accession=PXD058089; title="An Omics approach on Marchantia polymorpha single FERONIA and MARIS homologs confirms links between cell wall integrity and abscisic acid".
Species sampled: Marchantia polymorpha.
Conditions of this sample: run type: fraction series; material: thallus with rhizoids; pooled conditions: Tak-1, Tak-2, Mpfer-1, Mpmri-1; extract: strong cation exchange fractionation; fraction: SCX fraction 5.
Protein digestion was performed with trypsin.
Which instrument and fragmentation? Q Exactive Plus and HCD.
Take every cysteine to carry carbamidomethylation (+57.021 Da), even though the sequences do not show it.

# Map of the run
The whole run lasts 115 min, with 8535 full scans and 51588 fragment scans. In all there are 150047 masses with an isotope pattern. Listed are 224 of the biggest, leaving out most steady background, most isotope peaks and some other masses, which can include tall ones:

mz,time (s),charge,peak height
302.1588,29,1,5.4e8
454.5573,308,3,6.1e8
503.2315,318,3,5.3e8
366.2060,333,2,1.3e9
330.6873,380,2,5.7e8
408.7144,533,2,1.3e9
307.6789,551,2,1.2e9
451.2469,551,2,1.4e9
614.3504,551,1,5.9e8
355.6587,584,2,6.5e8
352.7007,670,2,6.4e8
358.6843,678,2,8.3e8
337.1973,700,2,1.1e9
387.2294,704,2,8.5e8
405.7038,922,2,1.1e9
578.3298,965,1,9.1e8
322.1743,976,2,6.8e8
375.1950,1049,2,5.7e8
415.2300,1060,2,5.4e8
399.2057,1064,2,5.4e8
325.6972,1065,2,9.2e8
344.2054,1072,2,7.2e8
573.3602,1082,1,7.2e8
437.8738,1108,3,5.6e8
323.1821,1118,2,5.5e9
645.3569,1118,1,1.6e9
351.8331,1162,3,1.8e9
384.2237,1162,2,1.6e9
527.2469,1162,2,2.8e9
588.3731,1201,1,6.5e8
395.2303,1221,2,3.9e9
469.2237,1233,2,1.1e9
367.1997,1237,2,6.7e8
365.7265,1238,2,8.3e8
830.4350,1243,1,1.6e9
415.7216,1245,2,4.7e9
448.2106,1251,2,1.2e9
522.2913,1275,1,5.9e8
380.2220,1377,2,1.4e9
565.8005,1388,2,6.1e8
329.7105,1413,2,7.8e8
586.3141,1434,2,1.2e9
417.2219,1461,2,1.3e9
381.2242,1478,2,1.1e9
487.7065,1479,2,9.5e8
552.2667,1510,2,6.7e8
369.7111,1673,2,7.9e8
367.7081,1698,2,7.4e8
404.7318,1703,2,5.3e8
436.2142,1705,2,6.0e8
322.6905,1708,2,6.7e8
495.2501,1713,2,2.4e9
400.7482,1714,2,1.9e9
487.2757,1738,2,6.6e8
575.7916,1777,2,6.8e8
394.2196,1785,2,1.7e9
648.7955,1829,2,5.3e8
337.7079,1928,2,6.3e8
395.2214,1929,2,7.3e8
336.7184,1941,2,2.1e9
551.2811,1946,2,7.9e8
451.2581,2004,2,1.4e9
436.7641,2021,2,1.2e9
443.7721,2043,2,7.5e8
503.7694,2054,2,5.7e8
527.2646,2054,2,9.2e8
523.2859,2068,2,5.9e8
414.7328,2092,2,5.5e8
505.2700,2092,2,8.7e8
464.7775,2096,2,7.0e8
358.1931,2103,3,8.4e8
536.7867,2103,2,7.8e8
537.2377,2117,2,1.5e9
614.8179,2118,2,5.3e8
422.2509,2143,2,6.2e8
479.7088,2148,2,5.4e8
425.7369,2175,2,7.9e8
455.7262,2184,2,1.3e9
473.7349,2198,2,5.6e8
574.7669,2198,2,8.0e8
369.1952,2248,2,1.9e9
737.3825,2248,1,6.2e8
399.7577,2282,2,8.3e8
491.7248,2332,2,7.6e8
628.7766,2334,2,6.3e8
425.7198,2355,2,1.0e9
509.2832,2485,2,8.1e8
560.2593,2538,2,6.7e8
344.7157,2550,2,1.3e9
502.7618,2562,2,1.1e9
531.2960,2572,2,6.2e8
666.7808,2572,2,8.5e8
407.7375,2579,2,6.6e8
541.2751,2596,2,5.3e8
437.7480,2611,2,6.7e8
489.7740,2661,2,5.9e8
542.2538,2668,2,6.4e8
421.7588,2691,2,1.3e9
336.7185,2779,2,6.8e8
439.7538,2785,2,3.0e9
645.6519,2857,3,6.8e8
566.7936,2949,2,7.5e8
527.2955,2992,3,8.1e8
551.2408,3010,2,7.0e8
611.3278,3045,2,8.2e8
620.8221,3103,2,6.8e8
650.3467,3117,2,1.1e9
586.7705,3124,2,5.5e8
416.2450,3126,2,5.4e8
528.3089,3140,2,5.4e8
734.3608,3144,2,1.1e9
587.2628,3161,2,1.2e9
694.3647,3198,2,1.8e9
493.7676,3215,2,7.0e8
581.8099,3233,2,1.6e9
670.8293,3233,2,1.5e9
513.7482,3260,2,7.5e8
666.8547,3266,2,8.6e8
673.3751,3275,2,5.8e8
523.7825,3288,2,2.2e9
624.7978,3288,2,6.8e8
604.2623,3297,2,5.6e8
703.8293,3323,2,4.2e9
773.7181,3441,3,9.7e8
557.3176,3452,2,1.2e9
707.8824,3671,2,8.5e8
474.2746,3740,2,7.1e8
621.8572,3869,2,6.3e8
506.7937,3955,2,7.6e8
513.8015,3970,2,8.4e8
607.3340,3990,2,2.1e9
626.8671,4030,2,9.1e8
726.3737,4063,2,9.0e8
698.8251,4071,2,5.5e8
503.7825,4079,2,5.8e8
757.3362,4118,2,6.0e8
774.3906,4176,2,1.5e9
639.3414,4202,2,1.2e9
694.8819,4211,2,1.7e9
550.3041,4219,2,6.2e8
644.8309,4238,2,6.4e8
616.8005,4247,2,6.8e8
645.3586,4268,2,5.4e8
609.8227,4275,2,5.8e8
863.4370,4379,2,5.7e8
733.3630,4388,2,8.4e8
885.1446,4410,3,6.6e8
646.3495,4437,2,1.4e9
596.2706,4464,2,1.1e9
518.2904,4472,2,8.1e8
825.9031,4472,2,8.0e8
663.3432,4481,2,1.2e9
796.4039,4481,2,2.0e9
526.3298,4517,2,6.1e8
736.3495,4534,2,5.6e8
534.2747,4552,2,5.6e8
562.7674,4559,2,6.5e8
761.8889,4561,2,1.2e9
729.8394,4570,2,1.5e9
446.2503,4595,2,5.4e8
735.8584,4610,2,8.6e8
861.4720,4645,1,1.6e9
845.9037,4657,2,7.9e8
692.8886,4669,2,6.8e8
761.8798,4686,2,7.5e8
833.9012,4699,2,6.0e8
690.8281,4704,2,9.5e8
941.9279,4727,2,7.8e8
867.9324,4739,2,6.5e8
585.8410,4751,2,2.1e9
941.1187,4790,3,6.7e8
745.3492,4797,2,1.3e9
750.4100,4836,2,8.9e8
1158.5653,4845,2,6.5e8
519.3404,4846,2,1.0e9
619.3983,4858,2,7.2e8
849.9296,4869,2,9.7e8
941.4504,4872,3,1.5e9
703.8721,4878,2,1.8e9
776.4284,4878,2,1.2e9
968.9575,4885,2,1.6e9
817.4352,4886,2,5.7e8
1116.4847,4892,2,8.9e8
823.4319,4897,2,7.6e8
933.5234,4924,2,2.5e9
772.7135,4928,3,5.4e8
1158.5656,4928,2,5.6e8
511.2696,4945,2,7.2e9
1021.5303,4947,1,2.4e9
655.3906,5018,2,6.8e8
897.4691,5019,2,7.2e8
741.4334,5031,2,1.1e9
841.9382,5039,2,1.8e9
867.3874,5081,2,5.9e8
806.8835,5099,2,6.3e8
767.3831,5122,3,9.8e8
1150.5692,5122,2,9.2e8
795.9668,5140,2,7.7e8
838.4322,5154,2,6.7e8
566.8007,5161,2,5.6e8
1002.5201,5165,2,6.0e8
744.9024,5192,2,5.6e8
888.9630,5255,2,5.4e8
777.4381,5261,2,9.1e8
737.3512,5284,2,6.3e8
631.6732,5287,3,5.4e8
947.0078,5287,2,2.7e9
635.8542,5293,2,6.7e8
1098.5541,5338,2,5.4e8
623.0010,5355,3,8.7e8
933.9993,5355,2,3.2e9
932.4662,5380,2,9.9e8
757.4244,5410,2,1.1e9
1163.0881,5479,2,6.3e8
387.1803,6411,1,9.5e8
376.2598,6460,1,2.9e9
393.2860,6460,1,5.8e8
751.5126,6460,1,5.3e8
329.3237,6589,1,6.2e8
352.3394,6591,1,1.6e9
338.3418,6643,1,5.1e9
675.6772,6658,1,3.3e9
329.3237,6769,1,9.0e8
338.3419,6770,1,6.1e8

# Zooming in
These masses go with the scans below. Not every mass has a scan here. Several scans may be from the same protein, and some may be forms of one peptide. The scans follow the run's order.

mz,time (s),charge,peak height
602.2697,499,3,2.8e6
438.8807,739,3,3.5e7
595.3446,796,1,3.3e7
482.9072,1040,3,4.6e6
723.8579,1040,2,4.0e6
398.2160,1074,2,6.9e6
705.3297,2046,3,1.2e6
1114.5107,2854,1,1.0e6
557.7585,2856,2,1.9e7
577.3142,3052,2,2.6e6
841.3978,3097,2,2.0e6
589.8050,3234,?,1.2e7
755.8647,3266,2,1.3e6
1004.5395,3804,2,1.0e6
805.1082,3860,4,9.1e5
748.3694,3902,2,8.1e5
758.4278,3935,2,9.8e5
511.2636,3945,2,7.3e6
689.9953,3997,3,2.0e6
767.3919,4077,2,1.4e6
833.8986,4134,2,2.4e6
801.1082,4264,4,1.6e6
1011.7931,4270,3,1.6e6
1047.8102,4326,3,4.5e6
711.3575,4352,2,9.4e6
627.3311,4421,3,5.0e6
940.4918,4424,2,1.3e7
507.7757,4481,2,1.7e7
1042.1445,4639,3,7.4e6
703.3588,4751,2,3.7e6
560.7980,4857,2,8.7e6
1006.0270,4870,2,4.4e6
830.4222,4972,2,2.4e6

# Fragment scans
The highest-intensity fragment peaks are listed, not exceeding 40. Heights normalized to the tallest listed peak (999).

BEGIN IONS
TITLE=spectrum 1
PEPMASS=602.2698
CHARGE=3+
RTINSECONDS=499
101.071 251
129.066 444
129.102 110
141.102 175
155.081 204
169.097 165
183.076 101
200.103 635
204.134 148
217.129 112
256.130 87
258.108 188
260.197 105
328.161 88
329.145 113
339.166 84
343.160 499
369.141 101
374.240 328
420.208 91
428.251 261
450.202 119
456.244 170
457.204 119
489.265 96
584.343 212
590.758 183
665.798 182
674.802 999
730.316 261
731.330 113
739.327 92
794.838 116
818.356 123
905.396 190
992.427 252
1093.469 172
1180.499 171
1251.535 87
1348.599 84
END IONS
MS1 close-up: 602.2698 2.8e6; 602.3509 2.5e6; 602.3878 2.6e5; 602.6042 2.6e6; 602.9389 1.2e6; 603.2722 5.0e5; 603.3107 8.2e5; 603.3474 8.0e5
Putative peptide: GAAQEPASTSSSSSHSEGK
How sure: confident
Other possibilities: -
Assignments: 101.071 = a2+ | 129.066 = b2+ | 129.102 = y1-H2O+ | 141.102 = int(PA-CO) | 169.097 = int(PA) | 200.103 = b3+ | 204.134 = y2+ | 256.130 = int(PAS) | 258.108 = int(QE) | 328.161 = b4+ | 329.145 = int(AQE) | 420.208 = y4+ | 457.204 = b5+ | 590.758 = y12++ | 665.798 = y14-H2O++ | 674.802 = y14++ | 730.316 = y15-H2O++ | 731.330 = y7+ | 739.327 = y15++ | 794.838 = y16-NH3++ | 818.356 = y8+ | 905.396 = y9+ | 992.427 = y10+ | 1093.469 = y11+ | 1180.499 = y12+ | 1251.535 = y13+ | 1348.599 = y14+

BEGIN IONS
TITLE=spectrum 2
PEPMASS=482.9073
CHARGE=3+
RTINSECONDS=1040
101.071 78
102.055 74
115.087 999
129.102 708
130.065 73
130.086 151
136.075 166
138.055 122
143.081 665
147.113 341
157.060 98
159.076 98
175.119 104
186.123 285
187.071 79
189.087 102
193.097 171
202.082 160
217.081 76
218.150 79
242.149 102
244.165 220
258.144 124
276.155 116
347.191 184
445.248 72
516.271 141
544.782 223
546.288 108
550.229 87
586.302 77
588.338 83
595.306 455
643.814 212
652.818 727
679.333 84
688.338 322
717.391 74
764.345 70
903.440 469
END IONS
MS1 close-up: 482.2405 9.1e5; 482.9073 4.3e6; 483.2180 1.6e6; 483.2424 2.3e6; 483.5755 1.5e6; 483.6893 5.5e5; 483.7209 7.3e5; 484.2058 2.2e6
Putative peptide: AADTGKGEELQAEK
How sure: confident
Other possibilities: -
Assignments: 101.071 = Imm-Q | 102.055 = Imm-E | 115.087 = a2+ | 129.102 = y1-H2O+ | 130.086 = y1-NH3+ | 143.081 = b2+ | 147.113 = y1+ | 159.076 = int(TG) | 186.123 = int(GK) | 187.071 = int(AD) | 189.087 = int(DT-CO) | 217.081 = int(DT) | 242.149 = int(LQ) | 258.144 = y2-H2O+ | 276.155 = y2+ | 347.191 = y3+ | 516.271 = y9++ | 544.782 = y10++ | 586.302 = y11-H2O++ | 588.338 = y5+ | 595.306 = y11++ | 643.814 = y12-H2O++ | 652.818 = y12++ | 679.333 = y13-H2O++ | 688.338 = y13++ | 903.440 = y8+

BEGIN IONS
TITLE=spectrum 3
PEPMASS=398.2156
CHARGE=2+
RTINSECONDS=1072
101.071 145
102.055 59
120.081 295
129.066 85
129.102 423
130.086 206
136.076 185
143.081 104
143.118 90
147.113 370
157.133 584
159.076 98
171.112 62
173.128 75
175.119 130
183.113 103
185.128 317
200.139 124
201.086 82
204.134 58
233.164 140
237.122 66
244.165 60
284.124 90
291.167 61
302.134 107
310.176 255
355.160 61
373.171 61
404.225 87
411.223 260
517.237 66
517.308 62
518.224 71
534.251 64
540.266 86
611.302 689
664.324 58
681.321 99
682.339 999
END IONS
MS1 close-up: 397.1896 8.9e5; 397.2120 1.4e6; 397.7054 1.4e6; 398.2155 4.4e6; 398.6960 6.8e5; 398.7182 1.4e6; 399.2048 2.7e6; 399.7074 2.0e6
Putative peptide: IAAETYK
How sure: confident
Other possibilities: -
Assignments: 102.055 = Imm-E | 129.102 = y1-H2O+ | 130.086 = y1-NH3+ | 136.076 = Imm-Y | 143.081 = int(AA) | 147.113 = y1+ | 157.133 = a2+ | 185.128 = b2+ | 201.086 = int(AE) | 284.124 = int(AET-H2O) | 302.134 = int(AET) | 310.176 = y2+ | 373.171 = int(AAET) | 411.223 = y3+ | 540.266 = y4+ | 611.302 = y5+ | 664.324 = y6-H2O+ | 682.339 = y6+

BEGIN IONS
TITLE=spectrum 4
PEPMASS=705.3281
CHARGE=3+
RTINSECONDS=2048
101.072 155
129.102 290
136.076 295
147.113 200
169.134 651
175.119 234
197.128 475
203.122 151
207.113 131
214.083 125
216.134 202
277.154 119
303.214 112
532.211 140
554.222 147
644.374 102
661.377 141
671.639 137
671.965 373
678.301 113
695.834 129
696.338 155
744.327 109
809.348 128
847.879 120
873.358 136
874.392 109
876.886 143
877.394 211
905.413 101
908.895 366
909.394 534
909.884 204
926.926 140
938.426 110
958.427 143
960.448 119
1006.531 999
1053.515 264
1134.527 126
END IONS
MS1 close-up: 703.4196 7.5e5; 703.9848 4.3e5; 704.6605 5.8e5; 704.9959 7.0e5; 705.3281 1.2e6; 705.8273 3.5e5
Putative peptide: VPVAEESYNNASM[+15.9949]SQADRK selected as M+2
How sure: fairly confident
Other possibilities: -
Assignments: 101.072 = Imm-Q | 129.102 = y1-H2O+ | 136.076 = Imm-Y | 147.113 = y1+ | 169.134 = a2+ | 197.128 = b2+ | 303.214 = y2+ | 671.639 = y18+++ | 744.327 = y13++ | 908.895 = y16++ | 909.394 = y16++ M+1 | 938.426 = y8+ | 958.427 = y17++

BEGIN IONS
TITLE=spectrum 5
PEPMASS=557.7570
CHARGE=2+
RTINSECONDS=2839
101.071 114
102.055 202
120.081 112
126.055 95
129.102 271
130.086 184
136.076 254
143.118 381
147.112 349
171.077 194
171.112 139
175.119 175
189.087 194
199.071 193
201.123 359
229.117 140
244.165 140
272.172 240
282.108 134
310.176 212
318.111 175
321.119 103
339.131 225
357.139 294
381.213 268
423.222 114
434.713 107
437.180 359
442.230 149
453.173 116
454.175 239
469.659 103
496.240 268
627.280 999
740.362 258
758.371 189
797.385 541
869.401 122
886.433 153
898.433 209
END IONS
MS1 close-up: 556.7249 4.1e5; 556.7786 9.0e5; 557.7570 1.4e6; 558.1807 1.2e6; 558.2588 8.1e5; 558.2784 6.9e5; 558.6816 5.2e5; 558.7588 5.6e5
Putative peptide: ESTGIMDAYK
How sure: confident
Other possibilities: -
Assignments: 102.055 = a1+ | 129.102 = y1-H2O+ | 130.086 = y1-NH3+ | 136.076 = Imm-Y | 143.118 = int(GI-CO) | 147.112 = y1+ | 171.112 = int(GI) | 189.087 = a2+ | 199.071 = b2-H2O+ | 310.176 = y2+ | 318.111 = int(MDA) | 357.139 = b4-H2O+ | 381.213 = y3+ | 496.240 = y4+ | 627.280 = y5+ | 740.362 = y6+ | 797.385 = y7+ | 898.433 = y8+

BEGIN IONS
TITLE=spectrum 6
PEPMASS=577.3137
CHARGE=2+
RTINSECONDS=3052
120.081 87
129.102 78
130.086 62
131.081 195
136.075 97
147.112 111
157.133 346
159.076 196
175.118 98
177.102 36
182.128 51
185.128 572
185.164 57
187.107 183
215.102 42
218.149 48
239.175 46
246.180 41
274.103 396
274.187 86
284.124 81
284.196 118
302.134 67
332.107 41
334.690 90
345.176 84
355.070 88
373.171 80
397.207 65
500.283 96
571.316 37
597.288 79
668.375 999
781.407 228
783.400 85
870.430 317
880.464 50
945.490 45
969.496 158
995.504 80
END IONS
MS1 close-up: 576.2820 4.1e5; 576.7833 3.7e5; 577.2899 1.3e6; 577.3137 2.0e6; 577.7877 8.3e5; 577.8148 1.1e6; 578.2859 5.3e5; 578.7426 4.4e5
Putative peptide: ALVSDPAPEVR
How sure: confident
Other possibilities: -
Assignments: 157.133 = a2+ | 175.118 = y1+ | 185.128 = b2+ | 187.107 = int(VS) | 274.187 = y2+ | 284.124 = int(DPA) | 284.196 = b3+ | 302.134 = int(VSD) | 334.690 = y6++ | 397.207 = int(APEV) | 500.283 = y4+ | 571.316 = y5+ | 668.375 = y6+ | 783.400 = y7+ | 870.430 = y8+ | 969.496 = y9+

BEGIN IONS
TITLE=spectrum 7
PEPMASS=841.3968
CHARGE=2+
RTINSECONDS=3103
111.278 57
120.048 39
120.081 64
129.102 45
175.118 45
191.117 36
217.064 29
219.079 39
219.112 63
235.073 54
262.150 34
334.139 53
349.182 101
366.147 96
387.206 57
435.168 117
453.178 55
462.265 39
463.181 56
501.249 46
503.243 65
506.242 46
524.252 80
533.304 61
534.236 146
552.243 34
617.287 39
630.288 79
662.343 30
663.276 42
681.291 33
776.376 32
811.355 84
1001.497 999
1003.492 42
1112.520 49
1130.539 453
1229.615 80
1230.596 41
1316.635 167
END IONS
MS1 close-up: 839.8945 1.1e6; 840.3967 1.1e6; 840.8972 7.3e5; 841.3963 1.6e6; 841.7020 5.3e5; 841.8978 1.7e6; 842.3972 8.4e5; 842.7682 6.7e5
Putative peptide: FAM[+15.9949]SVEPQNEALSSR
How sure: confident
Other possibilities: -
Assignments: 120.081 = Imm-F | 175.118 = y1+ | 191.117 = a2+ | 217.064 = int(M[+15.9949]S-H2O) | 219.079 = int(AM[+15.9949]) | 219.112 = b2+ | 235.073 = int(M[+15.9949]S) | 262.150 = y2+ | 334.139 = int(M[+15.9949]SV) | 349.182 = y3+ | 366.147 = b3+ | 435.168 = b4-H2O+ | 453.178 = b4+ | 462.265 = y4+ | 463.181 = int(M[+15.9949]SVE) | 501.249 = y9++ | 524.252 = a5+ | 533.304 = y5+ | 534.236 = b5-H2O+ | 552.243 = b5+ | 617.287 = b6-CH4SO+ | 662.343 = y6+ | 663.276 = b6-H2O+ | 681.291 = b6+ | 776.376 = y7+ | 1001.497 = y9+ | 1112.520 = y10-H2O+ | 1130.539 = y10+ | 1229.615 = y11+ | 1316.635 = y12+

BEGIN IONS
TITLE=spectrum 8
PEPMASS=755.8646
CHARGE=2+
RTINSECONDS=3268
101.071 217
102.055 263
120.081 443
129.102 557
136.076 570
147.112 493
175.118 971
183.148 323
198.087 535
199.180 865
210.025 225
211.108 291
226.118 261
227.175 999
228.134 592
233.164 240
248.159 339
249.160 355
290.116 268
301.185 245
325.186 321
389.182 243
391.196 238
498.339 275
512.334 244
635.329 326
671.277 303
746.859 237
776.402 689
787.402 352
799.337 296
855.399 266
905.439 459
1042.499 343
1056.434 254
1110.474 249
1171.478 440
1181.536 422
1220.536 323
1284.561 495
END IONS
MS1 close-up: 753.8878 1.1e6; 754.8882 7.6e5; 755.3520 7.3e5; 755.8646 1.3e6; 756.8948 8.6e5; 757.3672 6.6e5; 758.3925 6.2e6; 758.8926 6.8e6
Putative peptide: ILLDEQQGM[+15.9949]YER
How sure: fairly confident
Other possibilities: -
Assignments: 101.071 = Imm-Q | 102.055 = Imm-E | 136.076 = Imm-Y | 175.118 = y1+ | 199.180 = a2+ | 227.175 = b2+ | 671.277 = y5+ | 746.859 = p-H2O++ | 799.337 = y6+ | 1056.434 = y8+ | 1171.478 = y9+ | 1284.561 = y10+

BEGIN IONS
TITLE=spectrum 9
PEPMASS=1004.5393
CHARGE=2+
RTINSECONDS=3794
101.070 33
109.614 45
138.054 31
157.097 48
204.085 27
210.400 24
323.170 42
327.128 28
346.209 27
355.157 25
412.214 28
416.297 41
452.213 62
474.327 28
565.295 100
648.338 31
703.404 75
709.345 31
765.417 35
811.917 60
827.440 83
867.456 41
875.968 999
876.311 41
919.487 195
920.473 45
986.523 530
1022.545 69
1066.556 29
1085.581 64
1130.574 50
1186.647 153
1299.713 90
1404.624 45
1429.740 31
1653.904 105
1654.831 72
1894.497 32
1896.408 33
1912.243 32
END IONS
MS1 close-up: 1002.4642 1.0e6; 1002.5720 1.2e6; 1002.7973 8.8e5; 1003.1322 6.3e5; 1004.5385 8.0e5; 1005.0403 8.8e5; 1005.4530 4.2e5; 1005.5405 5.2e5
Putative peptide: VASPPQEITVPGEGTELRK
How sure: confident
Other possibilities: -
Assignments: 101.070 = Imm-Q | 323.170 = int(PPQ) | 355.157 = int(PQE) | 416.297 = y3+ | 452.213 = int(PPQE) | 565.295 = int(PPQEI) | 703.404 = y6+ | 709.345 = b7+ | 827.440 = y15++ | 867.456 = y16-NH3++ | 875.968 = y16++ | 919.487 = y17++ | 986.523 = y9+ | 1022.545 = b10+ | 1085.581 = y10+ | 1186.647 = y11+ | 1299.713 = y12+ | 1653.904 = y15+

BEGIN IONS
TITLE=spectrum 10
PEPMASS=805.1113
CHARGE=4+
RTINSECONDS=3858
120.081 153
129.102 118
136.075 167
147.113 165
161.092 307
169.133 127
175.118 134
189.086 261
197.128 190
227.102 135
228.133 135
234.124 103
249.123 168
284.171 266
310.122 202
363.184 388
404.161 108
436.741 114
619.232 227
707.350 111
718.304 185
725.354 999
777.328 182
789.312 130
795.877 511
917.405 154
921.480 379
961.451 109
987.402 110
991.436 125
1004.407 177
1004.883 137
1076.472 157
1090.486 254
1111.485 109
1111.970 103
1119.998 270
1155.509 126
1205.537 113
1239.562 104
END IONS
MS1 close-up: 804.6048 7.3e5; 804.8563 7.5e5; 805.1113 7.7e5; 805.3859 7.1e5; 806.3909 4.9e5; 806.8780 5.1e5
Putative peptide: TSPESSAM[+15.9949]VASGNFSMDNHNDVPVPQTDHK selected as M+2
How sure: fairly confident
Other possibilities: -
Assignments: 120.081 = Imm-F | 129.102 = y1-H2O+ | 147.113 = y1+ | 161.092 = a2+ | 169.133 = int(VP-CO) | 189.086 = b2+ | 197.128 = int(VP) | 227.102 = int(PE) | 284.171 = y2+ | 363.184 = y6++ | 707.350 = y6-H2O+ | 725.354 = y6+ | 789.312 = b8-H2O+ | 917.405 = y16++ | 921.480 = y8+ | 1076.472 = y19++ | 1111.485 = y20-NH3++ | 1119.998 = y20++ | 1155.509 = y21++

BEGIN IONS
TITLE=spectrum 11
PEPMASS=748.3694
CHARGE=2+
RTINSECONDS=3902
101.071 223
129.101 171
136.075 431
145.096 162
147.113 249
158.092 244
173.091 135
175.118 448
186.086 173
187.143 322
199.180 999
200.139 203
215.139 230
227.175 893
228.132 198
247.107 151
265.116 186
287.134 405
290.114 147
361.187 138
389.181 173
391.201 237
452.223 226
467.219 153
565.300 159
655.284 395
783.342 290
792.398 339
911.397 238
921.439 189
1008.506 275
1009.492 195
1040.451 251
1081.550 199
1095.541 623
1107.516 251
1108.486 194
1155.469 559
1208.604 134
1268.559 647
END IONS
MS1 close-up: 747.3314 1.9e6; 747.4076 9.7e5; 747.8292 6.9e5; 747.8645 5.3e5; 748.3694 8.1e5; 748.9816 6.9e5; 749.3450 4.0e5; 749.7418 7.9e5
Putative peptide: ILLDEQQGMYER selected as M+1
How sure: confident
Other possibilities: -
Assignments: 101.071 = Imm-Q | 136.075 = Imm-Y | 158.092 = y1-NH3+ | 175.118 = y1+ | 186.086 = int(QG) | 199.180 = a2+ | 227.175 = b2+ | 287.134 = y2-NH3+ | 467.219 = y3+ | 655.284 = y5+ | 783.342 = y6+ | 911.397 = y7+ | 1040.451 = y8+ | 1155.469 = y9+ | 1268.559 = y10+

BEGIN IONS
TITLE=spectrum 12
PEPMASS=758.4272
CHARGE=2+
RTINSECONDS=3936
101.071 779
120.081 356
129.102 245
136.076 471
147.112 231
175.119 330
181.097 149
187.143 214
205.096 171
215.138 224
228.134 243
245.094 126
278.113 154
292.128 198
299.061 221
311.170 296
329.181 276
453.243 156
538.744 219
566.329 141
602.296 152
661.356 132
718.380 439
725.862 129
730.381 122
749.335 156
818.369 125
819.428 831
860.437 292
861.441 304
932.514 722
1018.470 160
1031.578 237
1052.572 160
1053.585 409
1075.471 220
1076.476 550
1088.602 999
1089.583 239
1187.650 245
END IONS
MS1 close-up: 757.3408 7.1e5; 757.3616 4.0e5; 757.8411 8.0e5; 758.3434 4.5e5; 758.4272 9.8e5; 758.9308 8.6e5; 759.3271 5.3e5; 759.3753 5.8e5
Putative peptide: LSQVGVLTGTSGQIR
How sure: confident
Other possibilities: -
Assignments: 101.071 = Imm-Q | 175.119 = y1+ | 311.170 = b3-H2O+ | 329.181 = b3+ | 566.329 = b6-H2O+ | 661.356 = y6+ | 718.380 = y7+ | 819.428 = y8+ | 932.514 = y9+ | 1031.578 = y10+ | 1088.602 = y11+

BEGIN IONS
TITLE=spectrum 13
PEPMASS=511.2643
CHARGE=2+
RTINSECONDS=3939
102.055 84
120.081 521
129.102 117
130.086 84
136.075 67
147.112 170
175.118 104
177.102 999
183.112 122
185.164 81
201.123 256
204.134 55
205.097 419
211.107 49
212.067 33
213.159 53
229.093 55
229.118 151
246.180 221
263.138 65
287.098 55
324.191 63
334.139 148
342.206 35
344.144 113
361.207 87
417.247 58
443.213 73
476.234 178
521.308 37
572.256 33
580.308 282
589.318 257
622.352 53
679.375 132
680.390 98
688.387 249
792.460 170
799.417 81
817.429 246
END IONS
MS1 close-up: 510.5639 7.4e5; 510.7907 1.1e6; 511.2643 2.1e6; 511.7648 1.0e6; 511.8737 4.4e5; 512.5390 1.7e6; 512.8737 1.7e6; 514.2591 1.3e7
Putative peptide: GFEVIDDVK
How sure: confident
Other possibilities: -
Assignments: 102.055 = Imm-E | 120.081 = Imm-F | 129.102 = y1-H2O+ | 130.086 = y1-NH3+ | 147.112 = y1+ | 177.102 = a2+ | 185.164 = int(VI-CO) | 201.123 = int(EV-CO) | 205.097 = b2+ | 211.107 = int(EV-H2O) | 213.159 = int(VI) | 229.118 = int(EV) | 246.180 = y2+ | 334.139 = b3+ | 344.144 = int(IDD) | 361.207 = y3+ | 443.213 = int(VIDD) | 476.234 = y4+ | 589.318 = y5+ | 688.387 = y6+ | 799.417 = y7-H2O+ | 817.429 = y7+

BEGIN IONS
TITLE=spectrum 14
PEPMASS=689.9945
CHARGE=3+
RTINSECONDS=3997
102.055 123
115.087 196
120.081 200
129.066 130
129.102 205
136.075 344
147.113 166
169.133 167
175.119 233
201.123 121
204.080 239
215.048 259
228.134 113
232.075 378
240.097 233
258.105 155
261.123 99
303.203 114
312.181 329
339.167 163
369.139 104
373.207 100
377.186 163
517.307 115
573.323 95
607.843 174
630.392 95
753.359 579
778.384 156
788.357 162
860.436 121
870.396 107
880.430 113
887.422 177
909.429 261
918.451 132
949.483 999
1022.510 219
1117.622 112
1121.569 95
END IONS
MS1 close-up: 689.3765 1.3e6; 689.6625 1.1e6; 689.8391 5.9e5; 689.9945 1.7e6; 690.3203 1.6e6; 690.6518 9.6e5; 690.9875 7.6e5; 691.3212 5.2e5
Putative peptide: ACPVDTFNNVPVPQTDHR selected as M+1
How sure: fairly confident
Other possibilities: -
Assignments: 120.081 = Imm-F | 175.119 = y1+ | 204.080 = a2+ | 232.075 = b2+ | 312.181 = y2+ | 377.186 = y6++ | 753.359 = y6+ | 918.451 = y16++ | 949.483 = y8+

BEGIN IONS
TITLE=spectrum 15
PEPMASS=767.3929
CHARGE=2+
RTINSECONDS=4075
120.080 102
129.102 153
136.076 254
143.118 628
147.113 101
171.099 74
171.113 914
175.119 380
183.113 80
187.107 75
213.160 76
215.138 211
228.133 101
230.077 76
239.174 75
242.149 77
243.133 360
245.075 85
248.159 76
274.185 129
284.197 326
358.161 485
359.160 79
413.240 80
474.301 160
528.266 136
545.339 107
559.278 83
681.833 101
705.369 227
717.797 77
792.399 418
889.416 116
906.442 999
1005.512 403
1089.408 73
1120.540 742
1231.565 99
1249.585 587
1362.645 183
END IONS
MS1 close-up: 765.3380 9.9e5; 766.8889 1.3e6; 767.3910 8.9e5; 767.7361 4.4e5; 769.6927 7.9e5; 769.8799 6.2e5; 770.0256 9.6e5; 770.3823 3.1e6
Putative peptide: AVLEDVNSCASIVR selected as M+1
How sure: confident
Other possibilities: -
Assignments: 143.118 = a2+ | 171.113 = b2+ | 175.119 = y1+ | 213.160 = int(VL) | 215.138 = int(LE-CO) | 243.133 = int(LE) | 245.075 = int(ED) | 274.185 = y2+ | 284.197 = b3+ | 358.161 = int(LED) | 413.240 = b4+ | 474.301 = y4+ | 528.266 = b5+ | 545.339 = y5+ | 681.833 = y12++ | 705.369 = y6+ | 792.399 = y7+ | 889.416 = y8-NH3+ | 906.442 = y8+ | 1005.512 = y9+ | 1120.540 = y10+ | 1231.565 = y11-H2O+ | 1249.585 = y11+ | 1362.645 = y12+

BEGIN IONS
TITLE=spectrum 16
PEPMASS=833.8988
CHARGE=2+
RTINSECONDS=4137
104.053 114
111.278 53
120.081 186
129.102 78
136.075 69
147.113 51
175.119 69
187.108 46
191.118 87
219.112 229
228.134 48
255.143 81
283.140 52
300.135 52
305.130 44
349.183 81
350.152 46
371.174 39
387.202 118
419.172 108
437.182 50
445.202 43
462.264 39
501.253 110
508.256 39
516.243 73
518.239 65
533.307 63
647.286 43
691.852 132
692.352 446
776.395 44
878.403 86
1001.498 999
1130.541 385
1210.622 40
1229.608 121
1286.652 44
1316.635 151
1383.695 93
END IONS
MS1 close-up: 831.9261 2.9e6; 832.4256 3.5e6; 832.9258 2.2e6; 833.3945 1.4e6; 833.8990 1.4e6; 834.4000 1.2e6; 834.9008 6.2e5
Putative peptide: FAMSVEPQNEALSSR selected as M+1
How sure: confident
Other possibilities: -
Assignments: 104.053 = Imm-M | 120.081 = Imm-F | 175.119 = y1+ | 187.108 = int(SV) | 191.118 = a2+ | 219.112 = b2+ | 349.183 = y3+ | 350.152 = b3+ | 419.172 = b4-H2O+ | 437.182 = b4+ | 462.264 = y4+ | 501.253 = y9++ | 518.239 = b5-H2O+ | 533.307 = y5+ | 647.286 = b6-H2O+ | 776.395 = y7+ | 1001.498 = y9+ | 1130.541 = y10+ | 1229.608 = y11+ | 1316.635 = y12+

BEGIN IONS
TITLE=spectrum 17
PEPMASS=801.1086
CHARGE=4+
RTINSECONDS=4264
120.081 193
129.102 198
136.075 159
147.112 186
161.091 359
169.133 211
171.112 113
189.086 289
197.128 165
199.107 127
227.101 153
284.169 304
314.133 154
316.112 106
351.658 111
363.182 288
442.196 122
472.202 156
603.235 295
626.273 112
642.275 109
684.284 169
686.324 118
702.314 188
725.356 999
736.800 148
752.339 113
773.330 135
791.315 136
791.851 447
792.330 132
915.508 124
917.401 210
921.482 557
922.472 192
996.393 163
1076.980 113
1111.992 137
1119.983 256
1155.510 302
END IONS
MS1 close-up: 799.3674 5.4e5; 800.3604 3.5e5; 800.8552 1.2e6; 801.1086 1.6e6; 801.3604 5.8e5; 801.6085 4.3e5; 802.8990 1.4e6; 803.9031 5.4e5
Putative peptide: TSPESSAMVASGNFSMDNHNDVPVPQTDHK selected as M+2
How sure: fairly confident
Other possibilities: -
Assignments: 120.081 = Imm-F | 129.102 = y1-H2O+ | 147.112 = y1+ | 161.091 = a2+ | 169.133 = int(VP-CO) | 171.112 = int(VA) | 189.086 = b2+ | 197.128 = int(VP) | 199.107 = int(PE-CO) | 227.101 = int(PE) | 284.169 = y2+ | 314.133 = int(SPE) | 363.182 = y6++ | 472.202 = int(PESSA) | 642.275 = b7-H2O+ | 725.356 = y6+ | 791.315 = b8+ | 917.401 = y16++ | 921.482 = y8+ | 1119.983 = y20++ | 1155.510 = y21++

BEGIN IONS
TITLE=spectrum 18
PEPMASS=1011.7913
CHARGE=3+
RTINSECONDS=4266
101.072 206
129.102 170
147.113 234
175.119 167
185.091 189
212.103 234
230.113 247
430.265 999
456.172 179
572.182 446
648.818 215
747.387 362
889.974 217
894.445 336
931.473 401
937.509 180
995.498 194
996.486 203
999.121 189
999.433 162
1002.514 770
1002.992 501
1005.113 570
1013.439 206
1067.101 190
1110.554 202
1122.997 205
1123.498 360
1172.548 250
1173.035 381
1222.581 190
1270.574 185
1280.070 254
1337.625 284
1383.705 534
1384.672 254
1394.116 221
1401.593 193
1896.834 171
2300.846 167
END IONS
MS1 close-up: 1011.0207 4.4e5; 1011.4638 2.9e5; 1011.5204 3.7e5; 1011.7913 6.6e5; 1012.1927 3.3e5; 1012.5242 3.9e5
Putative peptide: QTEDDVVSRPSFASENCN[+0.9840]TFTSEPSVK selected as M+1
How sure: leaning
Other possibilities: QTEDDVVSRPSFASEN[+0.9840]CNTFTSEPSVK selected as M+1 - doubtful
Assignments, assuming the first: 101.072 = a1+ | 129.102 = y1-H2O+ | 147.113 = y1+ | 185.091 = int(PS) | 212.103 = b2-H2O+ | 230.113 = b2+ | 430.265 = y4+ | 456.172 = b4-H2O+ | 572.182 = b5-NH3+ | 747.387 = y7+ | 894.445 = y8+ | 995.498 = y9+ | 1013.439 = b9-NH3+ | 1123.498 = y20++ | 1173.035 = y21++ | 1222.581 = y22++ | 1270.574 = y11+ | 1280.070 = y23++ | 1337.625 = y24++

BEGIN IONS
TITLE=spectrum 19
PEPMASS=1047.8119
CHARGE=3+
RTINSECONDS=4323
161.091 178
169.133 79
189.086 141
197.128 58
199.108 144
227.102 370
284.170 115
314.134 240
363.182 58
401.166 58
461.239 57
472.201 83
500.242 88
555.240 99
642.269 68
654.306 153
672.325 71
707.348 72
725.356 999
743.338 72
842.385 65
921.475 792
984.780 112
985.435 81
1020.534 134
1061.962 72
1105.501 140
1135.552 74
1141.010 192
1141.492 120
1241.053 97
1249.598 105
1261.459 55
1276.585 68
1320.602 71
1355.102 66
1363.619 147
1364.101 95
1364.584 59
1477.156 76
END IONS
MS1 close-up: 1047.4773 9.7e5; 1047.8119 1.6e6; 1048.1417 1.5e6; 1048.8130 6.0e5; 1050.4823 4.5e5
Putative peptide: TSPESSATVASGTFSM[+15.9949]GNYNDVPVPQTDHK selected as M+1
How sure: fairly confident
Other possibilities: -
Assignments: 161.091 = a2+ | 169.133 = int(VP-CO) | 189.086 = b2+ | 197.128 = int(VP) | 199.108 = int(PE-CO) | 227.102 = int(PE) | 284.170 = y2+ | 314.134 = int(SPE) | 363.182 = y6++ | 401.166 = int(SPES) | 461.239 = y8++ | 472.201 = int(PESSA) | 500.242 = y4+ | 642.269 = b7-H2O+ | 707.348 = y6-H2O+ | 725.356 = y6+ | 842.385 = b9-H2O+ | 921.475 = y8+ | 984.780 = y28+++ | 1020.534 = y9+ | 1061.962 = y19++ | 1105.501 = y20++ | 1135.552 = y10+ | 1141.010 = y21++ | 1241.053 = y23++ | 1249.598 = y11+ | 1276.585 = y24++ | 1355.102 = y26-NH3++ | 1363.619 = y26++

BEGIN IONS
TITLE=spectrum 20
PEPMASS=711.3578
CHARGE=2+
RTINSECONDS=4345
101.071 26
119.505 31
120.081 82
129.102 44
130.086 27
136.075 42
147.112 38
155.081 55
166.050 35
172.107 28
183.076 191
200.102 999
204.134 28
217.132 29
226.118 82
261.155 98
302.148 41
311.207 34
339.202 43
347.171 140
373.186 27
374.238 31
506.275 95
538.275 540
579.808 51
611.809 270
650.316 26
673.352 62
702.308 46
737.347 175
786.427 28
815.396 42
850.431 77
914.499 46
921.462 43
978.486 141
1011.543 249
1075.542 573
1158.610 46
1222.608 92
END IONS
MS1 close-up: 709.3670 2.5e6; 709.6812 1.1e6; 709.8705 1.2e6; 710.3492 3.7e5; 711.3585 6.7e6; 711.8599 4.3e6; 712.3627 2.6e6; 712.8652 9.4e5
Putative peptide: AQFPGAISM[+15.9949]EIGGK
How sure: confident
Other possibilities: -
Assignments: 101.071 = Imm-Q | 120.081 = Imm-F | 129.102 = y1-H2O+ | 130.086 = y1-NH3+ | 147.112 = y1+ | 155.081 = int(PG) | 172.107 = a2+ | 183.076 = b2-NH3+ | 200.102 = b2+ | 204.134 = y2+ | 226.118 = int(PGA) | 261.155 = y3+ | 302.148 = int(FPG) | 339.202 = int(PGAI) | 347.171 = b3+ | 373.186 = int(QFP) | 374.238 = y4+ | 506.275 = y11-CH4SO++ | 538.275 = y11++ | 579.808 = y12-CH4SO++ | 611.809 = y12++ | 650.316 = y6+ | 673.352 = y7-CH4SO+ | 737.347 = y7+ | 850.431 = y8+ | 921.462 = y9+ | 978.486 = y10+ | 1011.543 = y11-CH4SO+ | 1075.542 = y11+ | 1158.610 = y12-CH4SO+ | 1222.608 = y12+

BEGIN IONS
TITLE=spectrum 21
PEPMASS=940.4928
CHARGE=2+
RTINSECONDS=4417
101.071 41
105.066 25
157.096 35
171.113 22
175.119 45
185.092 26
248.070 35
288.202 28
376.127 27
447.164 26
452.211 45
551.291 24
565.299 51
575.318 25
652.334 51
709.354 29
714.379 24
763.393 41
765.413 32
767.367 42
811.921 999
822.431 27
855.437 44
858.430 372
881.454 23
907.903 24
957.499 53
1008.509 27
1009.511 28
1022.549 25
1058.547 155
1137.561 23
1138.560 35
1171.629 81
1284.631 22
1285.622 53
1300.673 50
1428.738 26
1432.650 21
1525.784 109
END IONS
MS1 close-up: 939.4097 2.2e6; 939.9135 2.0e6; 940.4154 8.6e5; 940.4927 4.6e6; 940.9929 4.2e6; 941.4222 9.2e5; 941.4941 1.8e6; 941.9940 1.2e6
Relative to scan 9, this peptide measures about 128.09 Da lighter. Recurring here: that scan's b7+ and b10+. Shifted by that mass: that scan's y3+ to 288.202 (y2+ here), y6+ to 575.318 (y5+ here), y9+ to 858.430 (y8+ here), y10+ to 957.499 (y9+ here), y11+ to 1058.547 (y10+ here).
Putative peptide: VASPPQEITVPGEGTELR
How sure: confident
Other possibilities: -
Assignments: 101.071 = Imm-Q | 157.096 = int(SP-CO) | 171.113 = b2+ | 175.119 = y1+ | 185.092 = int(SP) | 288.202 = y2+ | 452.211 = int(PPQE) | 565.299 = int(PPQEI) | 575.318 = y5+ | 709.354 = b7+ | 763.393 = y14++ | 811.921 = y15++ | 822.431 = b8+ | 855.437 = y16++ | 858.430 = y8+ | 957.499 = y9+ | 1022.549 = b10+ | 1058.547 = y10+ | 1171.629 = y11+ | 1300.673 = y12+ | 1428.738 = y13+ | 1525.784 = y14+
Another precursor seems to contribute: SCQAM[+15.9949]FEQIDTTFQR, 2+, precursor 939.41. Ions: 248.070 = b2+ | 376.127 = b3+ | 447.164 = b4+ | 551.291 = y4+ | 767.367 = y6+ | 1008.509 = y8+

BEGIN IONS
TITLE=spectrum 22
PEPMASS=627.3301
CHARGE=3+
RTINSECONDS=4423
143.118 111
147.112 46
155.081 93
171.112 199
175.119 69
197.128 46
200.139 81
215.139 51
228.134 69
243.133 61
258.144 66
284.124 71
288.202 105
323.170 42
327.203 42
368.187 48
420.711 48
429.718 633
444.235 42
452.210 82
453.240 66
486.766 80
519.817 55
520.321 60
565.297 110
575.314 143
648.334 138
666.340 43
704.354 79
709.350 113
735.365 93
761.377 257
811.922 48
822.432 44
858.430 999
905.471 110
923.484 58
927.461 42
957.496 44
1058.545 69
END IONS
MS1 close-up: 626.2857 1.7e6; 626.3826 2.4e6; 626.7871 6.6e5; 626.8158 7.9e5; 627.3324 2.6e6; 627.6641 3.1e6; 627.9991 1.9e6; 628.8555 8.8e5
Same neutral mass as scan 21, at another charge and at about the same time. Shared peaks include that scan's b8+, y1+, y2+, y5+, y8+, y9+, y10+ and y15++.
Putative peptide: VASPPQEITVPGEGTELR
How sure: confident
Other possibilities: -
Assignments: 143.118 = a2+ | 155.081 = int(PG) | 171.112 = b2+ | 175.119 = y1+ | 197.128 = int(VP) | 215.139 = int(IT) | 243.133 = int(EI) | 258.144 = b3+ | 284.124 = int(PGE) | 288.202 = y2+ | 323.170 = int(PPQ) | 420.711 = y8-H2O++ | 429.718 = y8++ | 452.210 = int(PPQE) | 565.297 = int(PPQEI) | 575.314 = y5+ | 666.340 = int(PPQEIT) | 704.354 = y6+ | 709.350 = b7+ | 761.377 = y7+ | 811.922 = y15++ | 822.432 = b8+ | 858.430 = y8+ | 905.471 = b9-H2O+ | 923.484 = b9+ | 957.496 = y9+ | 1058.545 = y10+

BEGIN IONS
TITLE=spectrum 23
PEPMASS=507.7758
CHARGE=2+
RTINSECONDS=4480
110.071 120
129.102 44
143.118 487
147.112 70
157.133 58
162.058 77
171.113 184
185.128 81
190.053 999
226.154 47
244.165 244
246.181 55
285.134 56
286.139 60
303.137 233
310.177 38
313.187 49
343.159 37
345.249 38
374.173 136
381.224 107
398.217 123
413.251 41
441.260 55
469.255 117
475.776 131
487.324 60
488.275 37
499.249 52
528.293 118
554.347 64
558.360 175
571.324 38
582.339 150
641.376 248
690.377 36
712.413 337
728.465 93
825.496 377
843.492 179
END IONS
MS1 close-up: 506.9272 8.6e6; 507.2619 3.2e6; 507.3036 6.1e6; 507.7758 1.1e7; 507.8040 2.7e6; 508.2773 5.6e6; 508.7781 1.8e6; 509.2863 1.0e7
Putative peptide: [+42.0106]-M[+15.9949]LALFHPK
How sure: confident
Other possibilities: -
Assignments: 110.071 = Imm-H | 129.102 = y1-H2O+ | 147.112 = y1+ | 157.133 = int(LA-CO) | 162.058 = a1+ | 185.128 = int(LA) | 190.053 = b1+ | 226.154 = y2-H2O+ | 244.165 = y2+ | 285.134 = int(FH) | 303.137 = b2+ | 310.177 = b3-CH4SO+ | 374.173 = b3+ | 381.224 = y3+ | 398.217 = int(LFH) | 413.251 = y7++ | 469.255 = int(ALFH) | 475.776 = p-CH4SO++ | 528.293 = y4+ | 641.376 = y5+ | 712.413 = y6+ | 825.496 = y7+

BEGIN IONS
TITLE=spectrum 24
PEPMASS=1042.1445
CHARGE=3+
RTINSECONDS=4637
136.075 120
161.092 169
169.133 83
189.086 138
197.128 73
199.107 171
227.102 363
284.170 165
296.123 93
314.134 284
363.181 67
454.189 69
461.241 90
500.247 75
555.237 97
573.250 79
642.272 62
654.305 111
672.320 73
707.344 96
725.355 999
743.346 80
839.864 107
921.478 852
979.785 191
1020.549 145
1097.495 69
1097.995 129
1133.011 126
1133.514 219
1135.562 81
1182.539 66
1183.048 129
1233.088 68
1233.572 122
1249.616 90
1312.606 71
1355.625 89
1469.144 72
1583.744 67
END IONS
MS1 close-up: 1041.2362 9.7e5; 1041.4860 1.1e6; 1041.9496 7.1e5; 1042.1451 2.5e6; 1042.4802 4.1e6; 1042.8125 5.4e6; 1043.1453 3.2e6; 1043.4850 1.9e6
Putative peptide: TSPESSATVASGTFSMGNYNDVPVPQTDHK
How sure: fairly confident
Other possibilities: -
Assignments: 136.075 = Imm-Y | 161.092 = a2+ | 169.133 = int(VP-CO) | 189.086 = b2+ | 197.128 = int(VP) | 199.107 = int(PE-CO) | 227.102 = int(PE) | 284.170 = y2+ | 296.123 = int(SPE-H2O) | 314.134 = int(SPE) | 363.181 = y6++ | 461.241 = y8++ | 500.247 = y4+ | 573.250 = int(PESSAT) | 642.272 = b7-H2O+ | 707.344 = y6-H2O+ | 725.355 = y6+ | 921.478 = y8+ | 1020.549 = y9+ | 1097.495 = y20++ | 1097.995 = y20++ M+1 | 1133.011 = y21++ | 1133.514 = y21++ M+1 | 1135.562 = y10+ | 1182.539 = y22++ | 1183.048 = y22++ M+1 | 1249.616 = y11+ | 1355.625 = y26++ | 1583.744 = y14+

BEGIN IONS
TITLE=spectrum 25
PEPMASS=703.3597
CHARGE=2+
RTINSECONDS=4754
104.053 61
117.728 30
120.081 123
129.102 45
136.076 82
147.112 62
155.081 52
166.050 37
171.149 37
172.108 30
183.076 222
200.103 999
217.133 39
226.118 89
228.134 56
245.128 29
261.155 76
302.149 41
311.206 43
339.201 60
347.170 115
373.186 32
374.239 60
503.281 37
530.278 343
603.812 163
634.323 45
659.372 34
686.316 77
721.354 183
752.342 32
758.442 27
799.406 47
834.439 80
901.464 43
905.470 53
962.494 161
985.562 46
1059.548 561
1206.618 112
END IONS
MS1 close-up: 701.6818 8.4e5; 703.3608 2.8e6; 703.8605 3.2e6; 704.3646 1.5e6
Relative to scan 20, this peptide measures about 16.00 Da lighter. The peaks in common include that scan's b2+, b3+, y1+, y3+ and y4+. Moved by the same mass: that scan's y6+ to 634.323, y7+ to 721.354, y8+ to 834.439, y9+ to 905.470, y10+ to 962.494.
Putative peptide: AQFPGAISMEIGGK
How sure: confident
Other possibilities: -
Assignments: 104.053 = Imm-M | 120.081 = Imm-F | 129.102 = y1-H2O+ | 147.112 = y1+ | 155.081 = int(PG) | 172.108 = a2+ | 183.076 = b2-NH3+ | 200.103 = b2+ | 217.133 = int(FP-CO) | 226.118 = int(PGA) | 228.134 = int(IGG) | 245.128 = int(FP) | 261.155 = y3+ | 302.149 = int(FPG) | 339.201 = int(PGAI) | 347.170 = b3+ | 373.186 = int(QFP) | 374.239 = y4+ | 503.281 = y5+ | 530.278 = y11++ | 603.812 = y12++ | 634.323 = y6+ | 721.354 = y7+ | 834.439 = y8+ | 905.470 = y9+ | 962.494 = y10+ | 1059.548 = y11+ | 1206.618 = y12+

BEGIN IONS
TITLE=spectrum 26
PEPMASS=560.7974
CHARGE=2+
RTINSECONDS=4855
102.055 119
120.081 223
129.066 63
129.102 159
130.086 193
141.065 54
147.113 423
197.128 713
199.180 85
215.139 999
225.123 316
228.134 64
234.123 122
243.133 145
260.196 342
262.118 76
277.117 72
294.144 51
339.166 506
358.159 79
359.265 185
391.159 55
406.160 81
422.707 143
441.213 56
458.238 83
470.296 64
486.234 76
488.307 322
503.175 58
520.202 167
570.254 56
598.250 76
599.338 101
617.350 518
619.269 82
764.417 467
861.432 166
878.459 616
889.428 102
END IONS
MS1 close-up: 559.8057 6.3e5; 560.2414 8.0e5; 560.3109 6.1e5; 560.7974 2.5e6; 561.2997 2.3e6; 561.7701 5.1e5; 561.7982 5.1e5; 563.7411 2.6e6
Putative peptide: ELNFEEVLK
How sure: confident
Other possibilities: -
Assignments: 102.055 = a1+ | 120.081 = Imm-F | 129.102 = y1-H2O+ | 130.086 = y1-NH3+ | 147.113 = y1+ | 215.139 = a2+ | 225.123 = b2-H2O+ | 228.134 = int(LN) | 234.123 = int(NF-CO) | 243.133 = b2+ | 260.196 = y2+ | 262.118 = int(NF) | 277.117 = int(FE) | 339.166 = b3-H2O+ | 358.159 = int(EEV) | 359.265 = y3+ | 391.159 = int(NFE) | 406.160 = int(FEE) | 470.296 = y4-H2O+ | 486.234 = b4-H2O+ | 488.307 = y4+ | 520.202 = int(NFEE) | 599.338 = y5-H2O+ | 617.350 = y5+ | 764.417 = y6+ | 861.432 = y7-NH3+ | 878.459 = y7+

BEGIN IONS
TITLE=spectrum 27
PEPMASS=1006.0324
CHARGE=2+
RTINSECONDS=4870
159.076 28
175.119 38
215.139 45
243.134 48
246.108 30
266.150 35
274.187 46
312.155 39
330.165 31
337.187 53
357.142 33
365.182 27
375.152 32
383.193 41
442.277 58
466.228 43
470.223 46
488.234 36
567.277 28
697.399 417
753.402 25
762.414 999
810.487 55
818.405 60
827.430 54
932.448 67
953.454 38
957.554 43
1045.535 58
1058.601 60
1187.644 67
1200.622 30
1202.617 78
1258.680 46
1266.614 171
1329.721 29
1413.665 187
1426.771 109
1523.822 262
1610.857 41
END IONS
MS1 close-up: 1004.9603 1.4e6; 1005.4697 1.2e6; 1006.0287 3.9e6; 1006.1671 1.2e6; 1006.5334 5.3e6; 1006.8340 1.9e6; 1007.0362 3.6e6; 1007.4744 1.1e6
Putative peptide: EISASPPAAETFIPSAPVAR
How sure: confident
Other possibilities: -
Assignments: 159.076 = int(SA) | 175.119 = y1+ | 215.139 = a2+ | 243.134 = b2+ | 246.108 = int(SAS) | 266.150 = int(PPA) | 312.155 = b3-H2O+ | 330.165 = b3+ | 337.187 = int(PPAA) | 383.193 = b4-H2O+ | 442.277 = y4+ | 466.228 = int(PPAAE) | 470.223 = b5-H2O+ | 488.234 = b5+ | 567.277 = b6-H2O+ | 697.399 = y7+ | 753.402 = y15-H2O++ | 762.414 = y15++ | 810.487 = y8+ | 953.454 = b10+ | 957.554 = y9+ | 1058.601 = y10+ | 1187.644 = y11+ | 1258.680 = y12+ | 1329.721 = y13+ | 1426.771 = y14+ | 1523.822 = y15+ | 1610.857 = y16+

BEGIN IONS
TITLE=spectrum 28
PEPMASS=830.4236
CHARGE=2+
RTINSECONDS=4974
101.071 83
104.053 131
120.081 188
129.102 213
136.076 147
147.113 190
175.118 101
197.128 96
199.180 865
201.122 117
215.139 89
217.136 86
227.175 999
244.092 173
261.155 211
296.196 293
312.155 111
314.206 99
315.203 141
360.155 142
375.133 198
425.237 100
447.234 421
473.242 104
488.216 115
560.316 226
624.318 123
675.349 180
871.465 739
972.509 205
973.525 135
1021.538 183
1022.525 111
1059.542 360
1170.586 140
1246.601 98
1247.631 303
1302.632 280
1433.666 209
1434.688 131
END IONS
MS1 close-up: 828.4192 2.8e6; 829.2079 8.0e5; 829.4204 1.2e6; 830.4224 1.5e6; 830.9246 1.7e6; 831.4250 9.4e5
Putative peptide: ILMDQSTPVDIWNK
How sure: confident
Other possibilities: -
Assignments: 101.071 = Imm-Q | 104.053 = Imm-M | 129.102 = y1-H2O+ | 147.113 = y1+ | 197.128 = int(PV) | 199.180 = a2+ | 227.175 = b2+ | 244.092 = int(DQ) | 261.155 = y2+ | 312.155 = int(PVD) | 360.155 = int(LMD) | 375.133 = int(MDQ) | 425.237 = int(PVDI) | 447.234 = y3+ | 473.242 = b4+ | 488.216 = int(LMDQ) | 560.316 = y4+ | 675.349 = y5+ | 871.465 = y7+ | 972.509 = y8+ | 1059.542 = y9+ | 1170.586 = y10-NH3+ | 1302.632 = y11+ | 1433.666 = y12+

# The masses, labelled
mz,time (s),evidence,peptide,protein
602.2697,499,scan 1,GAAQEPASTSSSSSHSEGK,Uncharacterized protein (A0AAF6ARE0)
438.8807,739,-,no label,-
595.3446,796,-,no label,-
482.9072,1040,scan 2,AADTGKGEELQAEK,Uncharacterized protein (A0AAF6ARE0)
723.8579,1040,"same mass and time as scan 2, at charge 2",AADTGKGEELQAEK,Uncharacterized protein (A0AAF6ARE0)
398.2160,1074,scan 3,IAAETYK,Uncharacterized protein (A0AAF6AY61)
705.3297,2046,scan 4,VPVAEESYNNASM[+15.9949]SQADRK selected as M+2,Uncharacterized protein (A0AAF6AY61)
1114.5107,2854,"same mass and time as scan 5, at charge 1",ESTGIMDAYK,DUF3700 domain-containing protein (A0A176WNU6)
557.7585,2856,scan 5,ESTGIMDAYK,DUF3700 domain-containing protein (A0A176WNU6)
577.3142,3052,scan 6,ALVSDPAPEVR,Deoxyhypusine hydroxylase (A0A176WPE8)
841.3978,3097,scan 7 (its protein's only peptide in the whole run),FAM[+15.9949]SVEPQNEALSSR,hydroxyacylglutathione hydrolase (A0A2R6W0E7) (rests on one peptide)
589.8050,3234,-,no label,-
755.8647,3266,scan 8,ILLDEQQGM[+15.9949]YER,Deoxyhypusine hydroxylase (A0A176WPE8)
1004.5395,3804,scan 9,VASPPQEITVPGEGTELRK,DUF3700 domain-containing protein (A0A176WNU6)
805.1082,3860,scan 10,TSPESSAM[+15.9949]VASGNFSMDNHNDVPVPQTDHK selected as M+2,Uncharacterized protein (A0AAF6AY61)
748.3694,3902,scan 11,ILLDEQQGMYER selected as M+1,Deoxyhypusine hydroxylase (A0A176WPE8)
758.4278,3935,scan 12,LSQVGVLTGTSGQIR,Peroxidase (A0A176WAT5)
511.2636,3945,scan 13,GFEVIDDVK,Peroxidase (A0A176WAT5)
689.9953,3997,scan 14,ACPVDTFNNVPVPQTDHR selected as M+1,Uncharacterized protein (A0AAF6AY61)
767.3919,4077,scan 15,AVLEDVNSCASIVR selected as M+1,Deoxyhypusine hydroxylase (A0A176WPE8)
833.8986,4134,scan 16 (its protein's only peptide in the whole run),FAMSVEPQNEALSSR selected as M+1,hydroxyacylglutathione hydrolase (A0A2R6W0E7) (rests on one peptide)
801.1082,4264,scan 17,TSPESSAMVASGNFSMDNHNDVPVPQTDHK selected as M+2,Uncharacterized protein (A0AAF6AY61)
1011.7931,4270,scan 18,QTEDDVVSRPSFASENCN[+0.9840]TFTSEPSVK selected as M+1 (uncertain),Uncharacterized protein (A0AAF6AY61)
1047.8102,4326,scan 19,TSPESSATVASGTFSM[+15.9949]GNYNDVPVPQTDHK selected as M+1,Uncharacterized protein (A0AAF6AY61)
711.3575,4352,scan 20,AQFPGAISM[+15.9949]EIGGK,DUF3700 domain-containing protein (A0A176WNU6)
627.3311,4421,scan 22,VASPPQEITVPGEGTELR,DUF3700 domain-containing protein (A0A176WNU6)
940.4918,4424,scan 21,VASPPQEITVPGEGTELR,DUF3700 domain-containing protein (A0A176WNU6)
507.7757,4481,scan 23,[+42.0106]-M[+15.9949]LALFHPK,DUF3700 domain-containing protein (A0A176WNU6)
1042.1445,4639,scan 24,TSPESSATVASGTFSMGNYNDVPVPQTDHK,Uncharacterized protein (A0AAF6AY61)
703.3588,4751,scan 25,AQFPGAISMEIGGK,DUF3700 domain-containing protein (A0A176WNU6)
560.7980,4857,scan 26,ELNFEEVLK,Uncharacterized protein (A0AAF6AY61)
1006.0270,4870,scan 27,EISASPPAAETFIPSAPVAR,Uncharacterized protein (A0AAF6AY61)
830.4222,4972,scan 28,ILMDQSTPVDIWNK,Peroxidase (A0A176WAT5)

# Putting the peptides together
- Scans 1 and 2: 2 peptides of Uncharacterized protein (Mp_1g17980, A0AAF6ARE0). These scans cover residues 299-317 and 408-421 of its 424 residues.
- Scans 3, 4, 10, 14, 17, 18, 19, 24, 26 and 27: 8 peptides of Uncharacterized protein (Mp_3g06930, A0AAF6AY61). These scans cover residues 183-191, 369-388, 459-495, 510-539, 610-627, 697-715 and 755-781 of its 863 residues.
- Scans 5, 9, 20, 21, 22, 23 and 25: 5 peptides of DUF3700 domain-containing protein (AXG93_1593s1030, A0A176WNU6). These scans cover residues 1-51 of its 253 residues.
- Scans 6, 8, 11 and 15: 3 peptides of Deoxyhypusine hydroxylase (AXG93_1864s1140, A0A176WPE8). These scans cover residues 86-99, 121-131 and 181-192 of its 316 residues.
- Scans 12, 13 and 28: 3 peptides of Peroxidase (AXG93_3884s1170, A0A176WAT5). These scans cover residues 95-103, 238-251 and 301-315 of its 322 residues.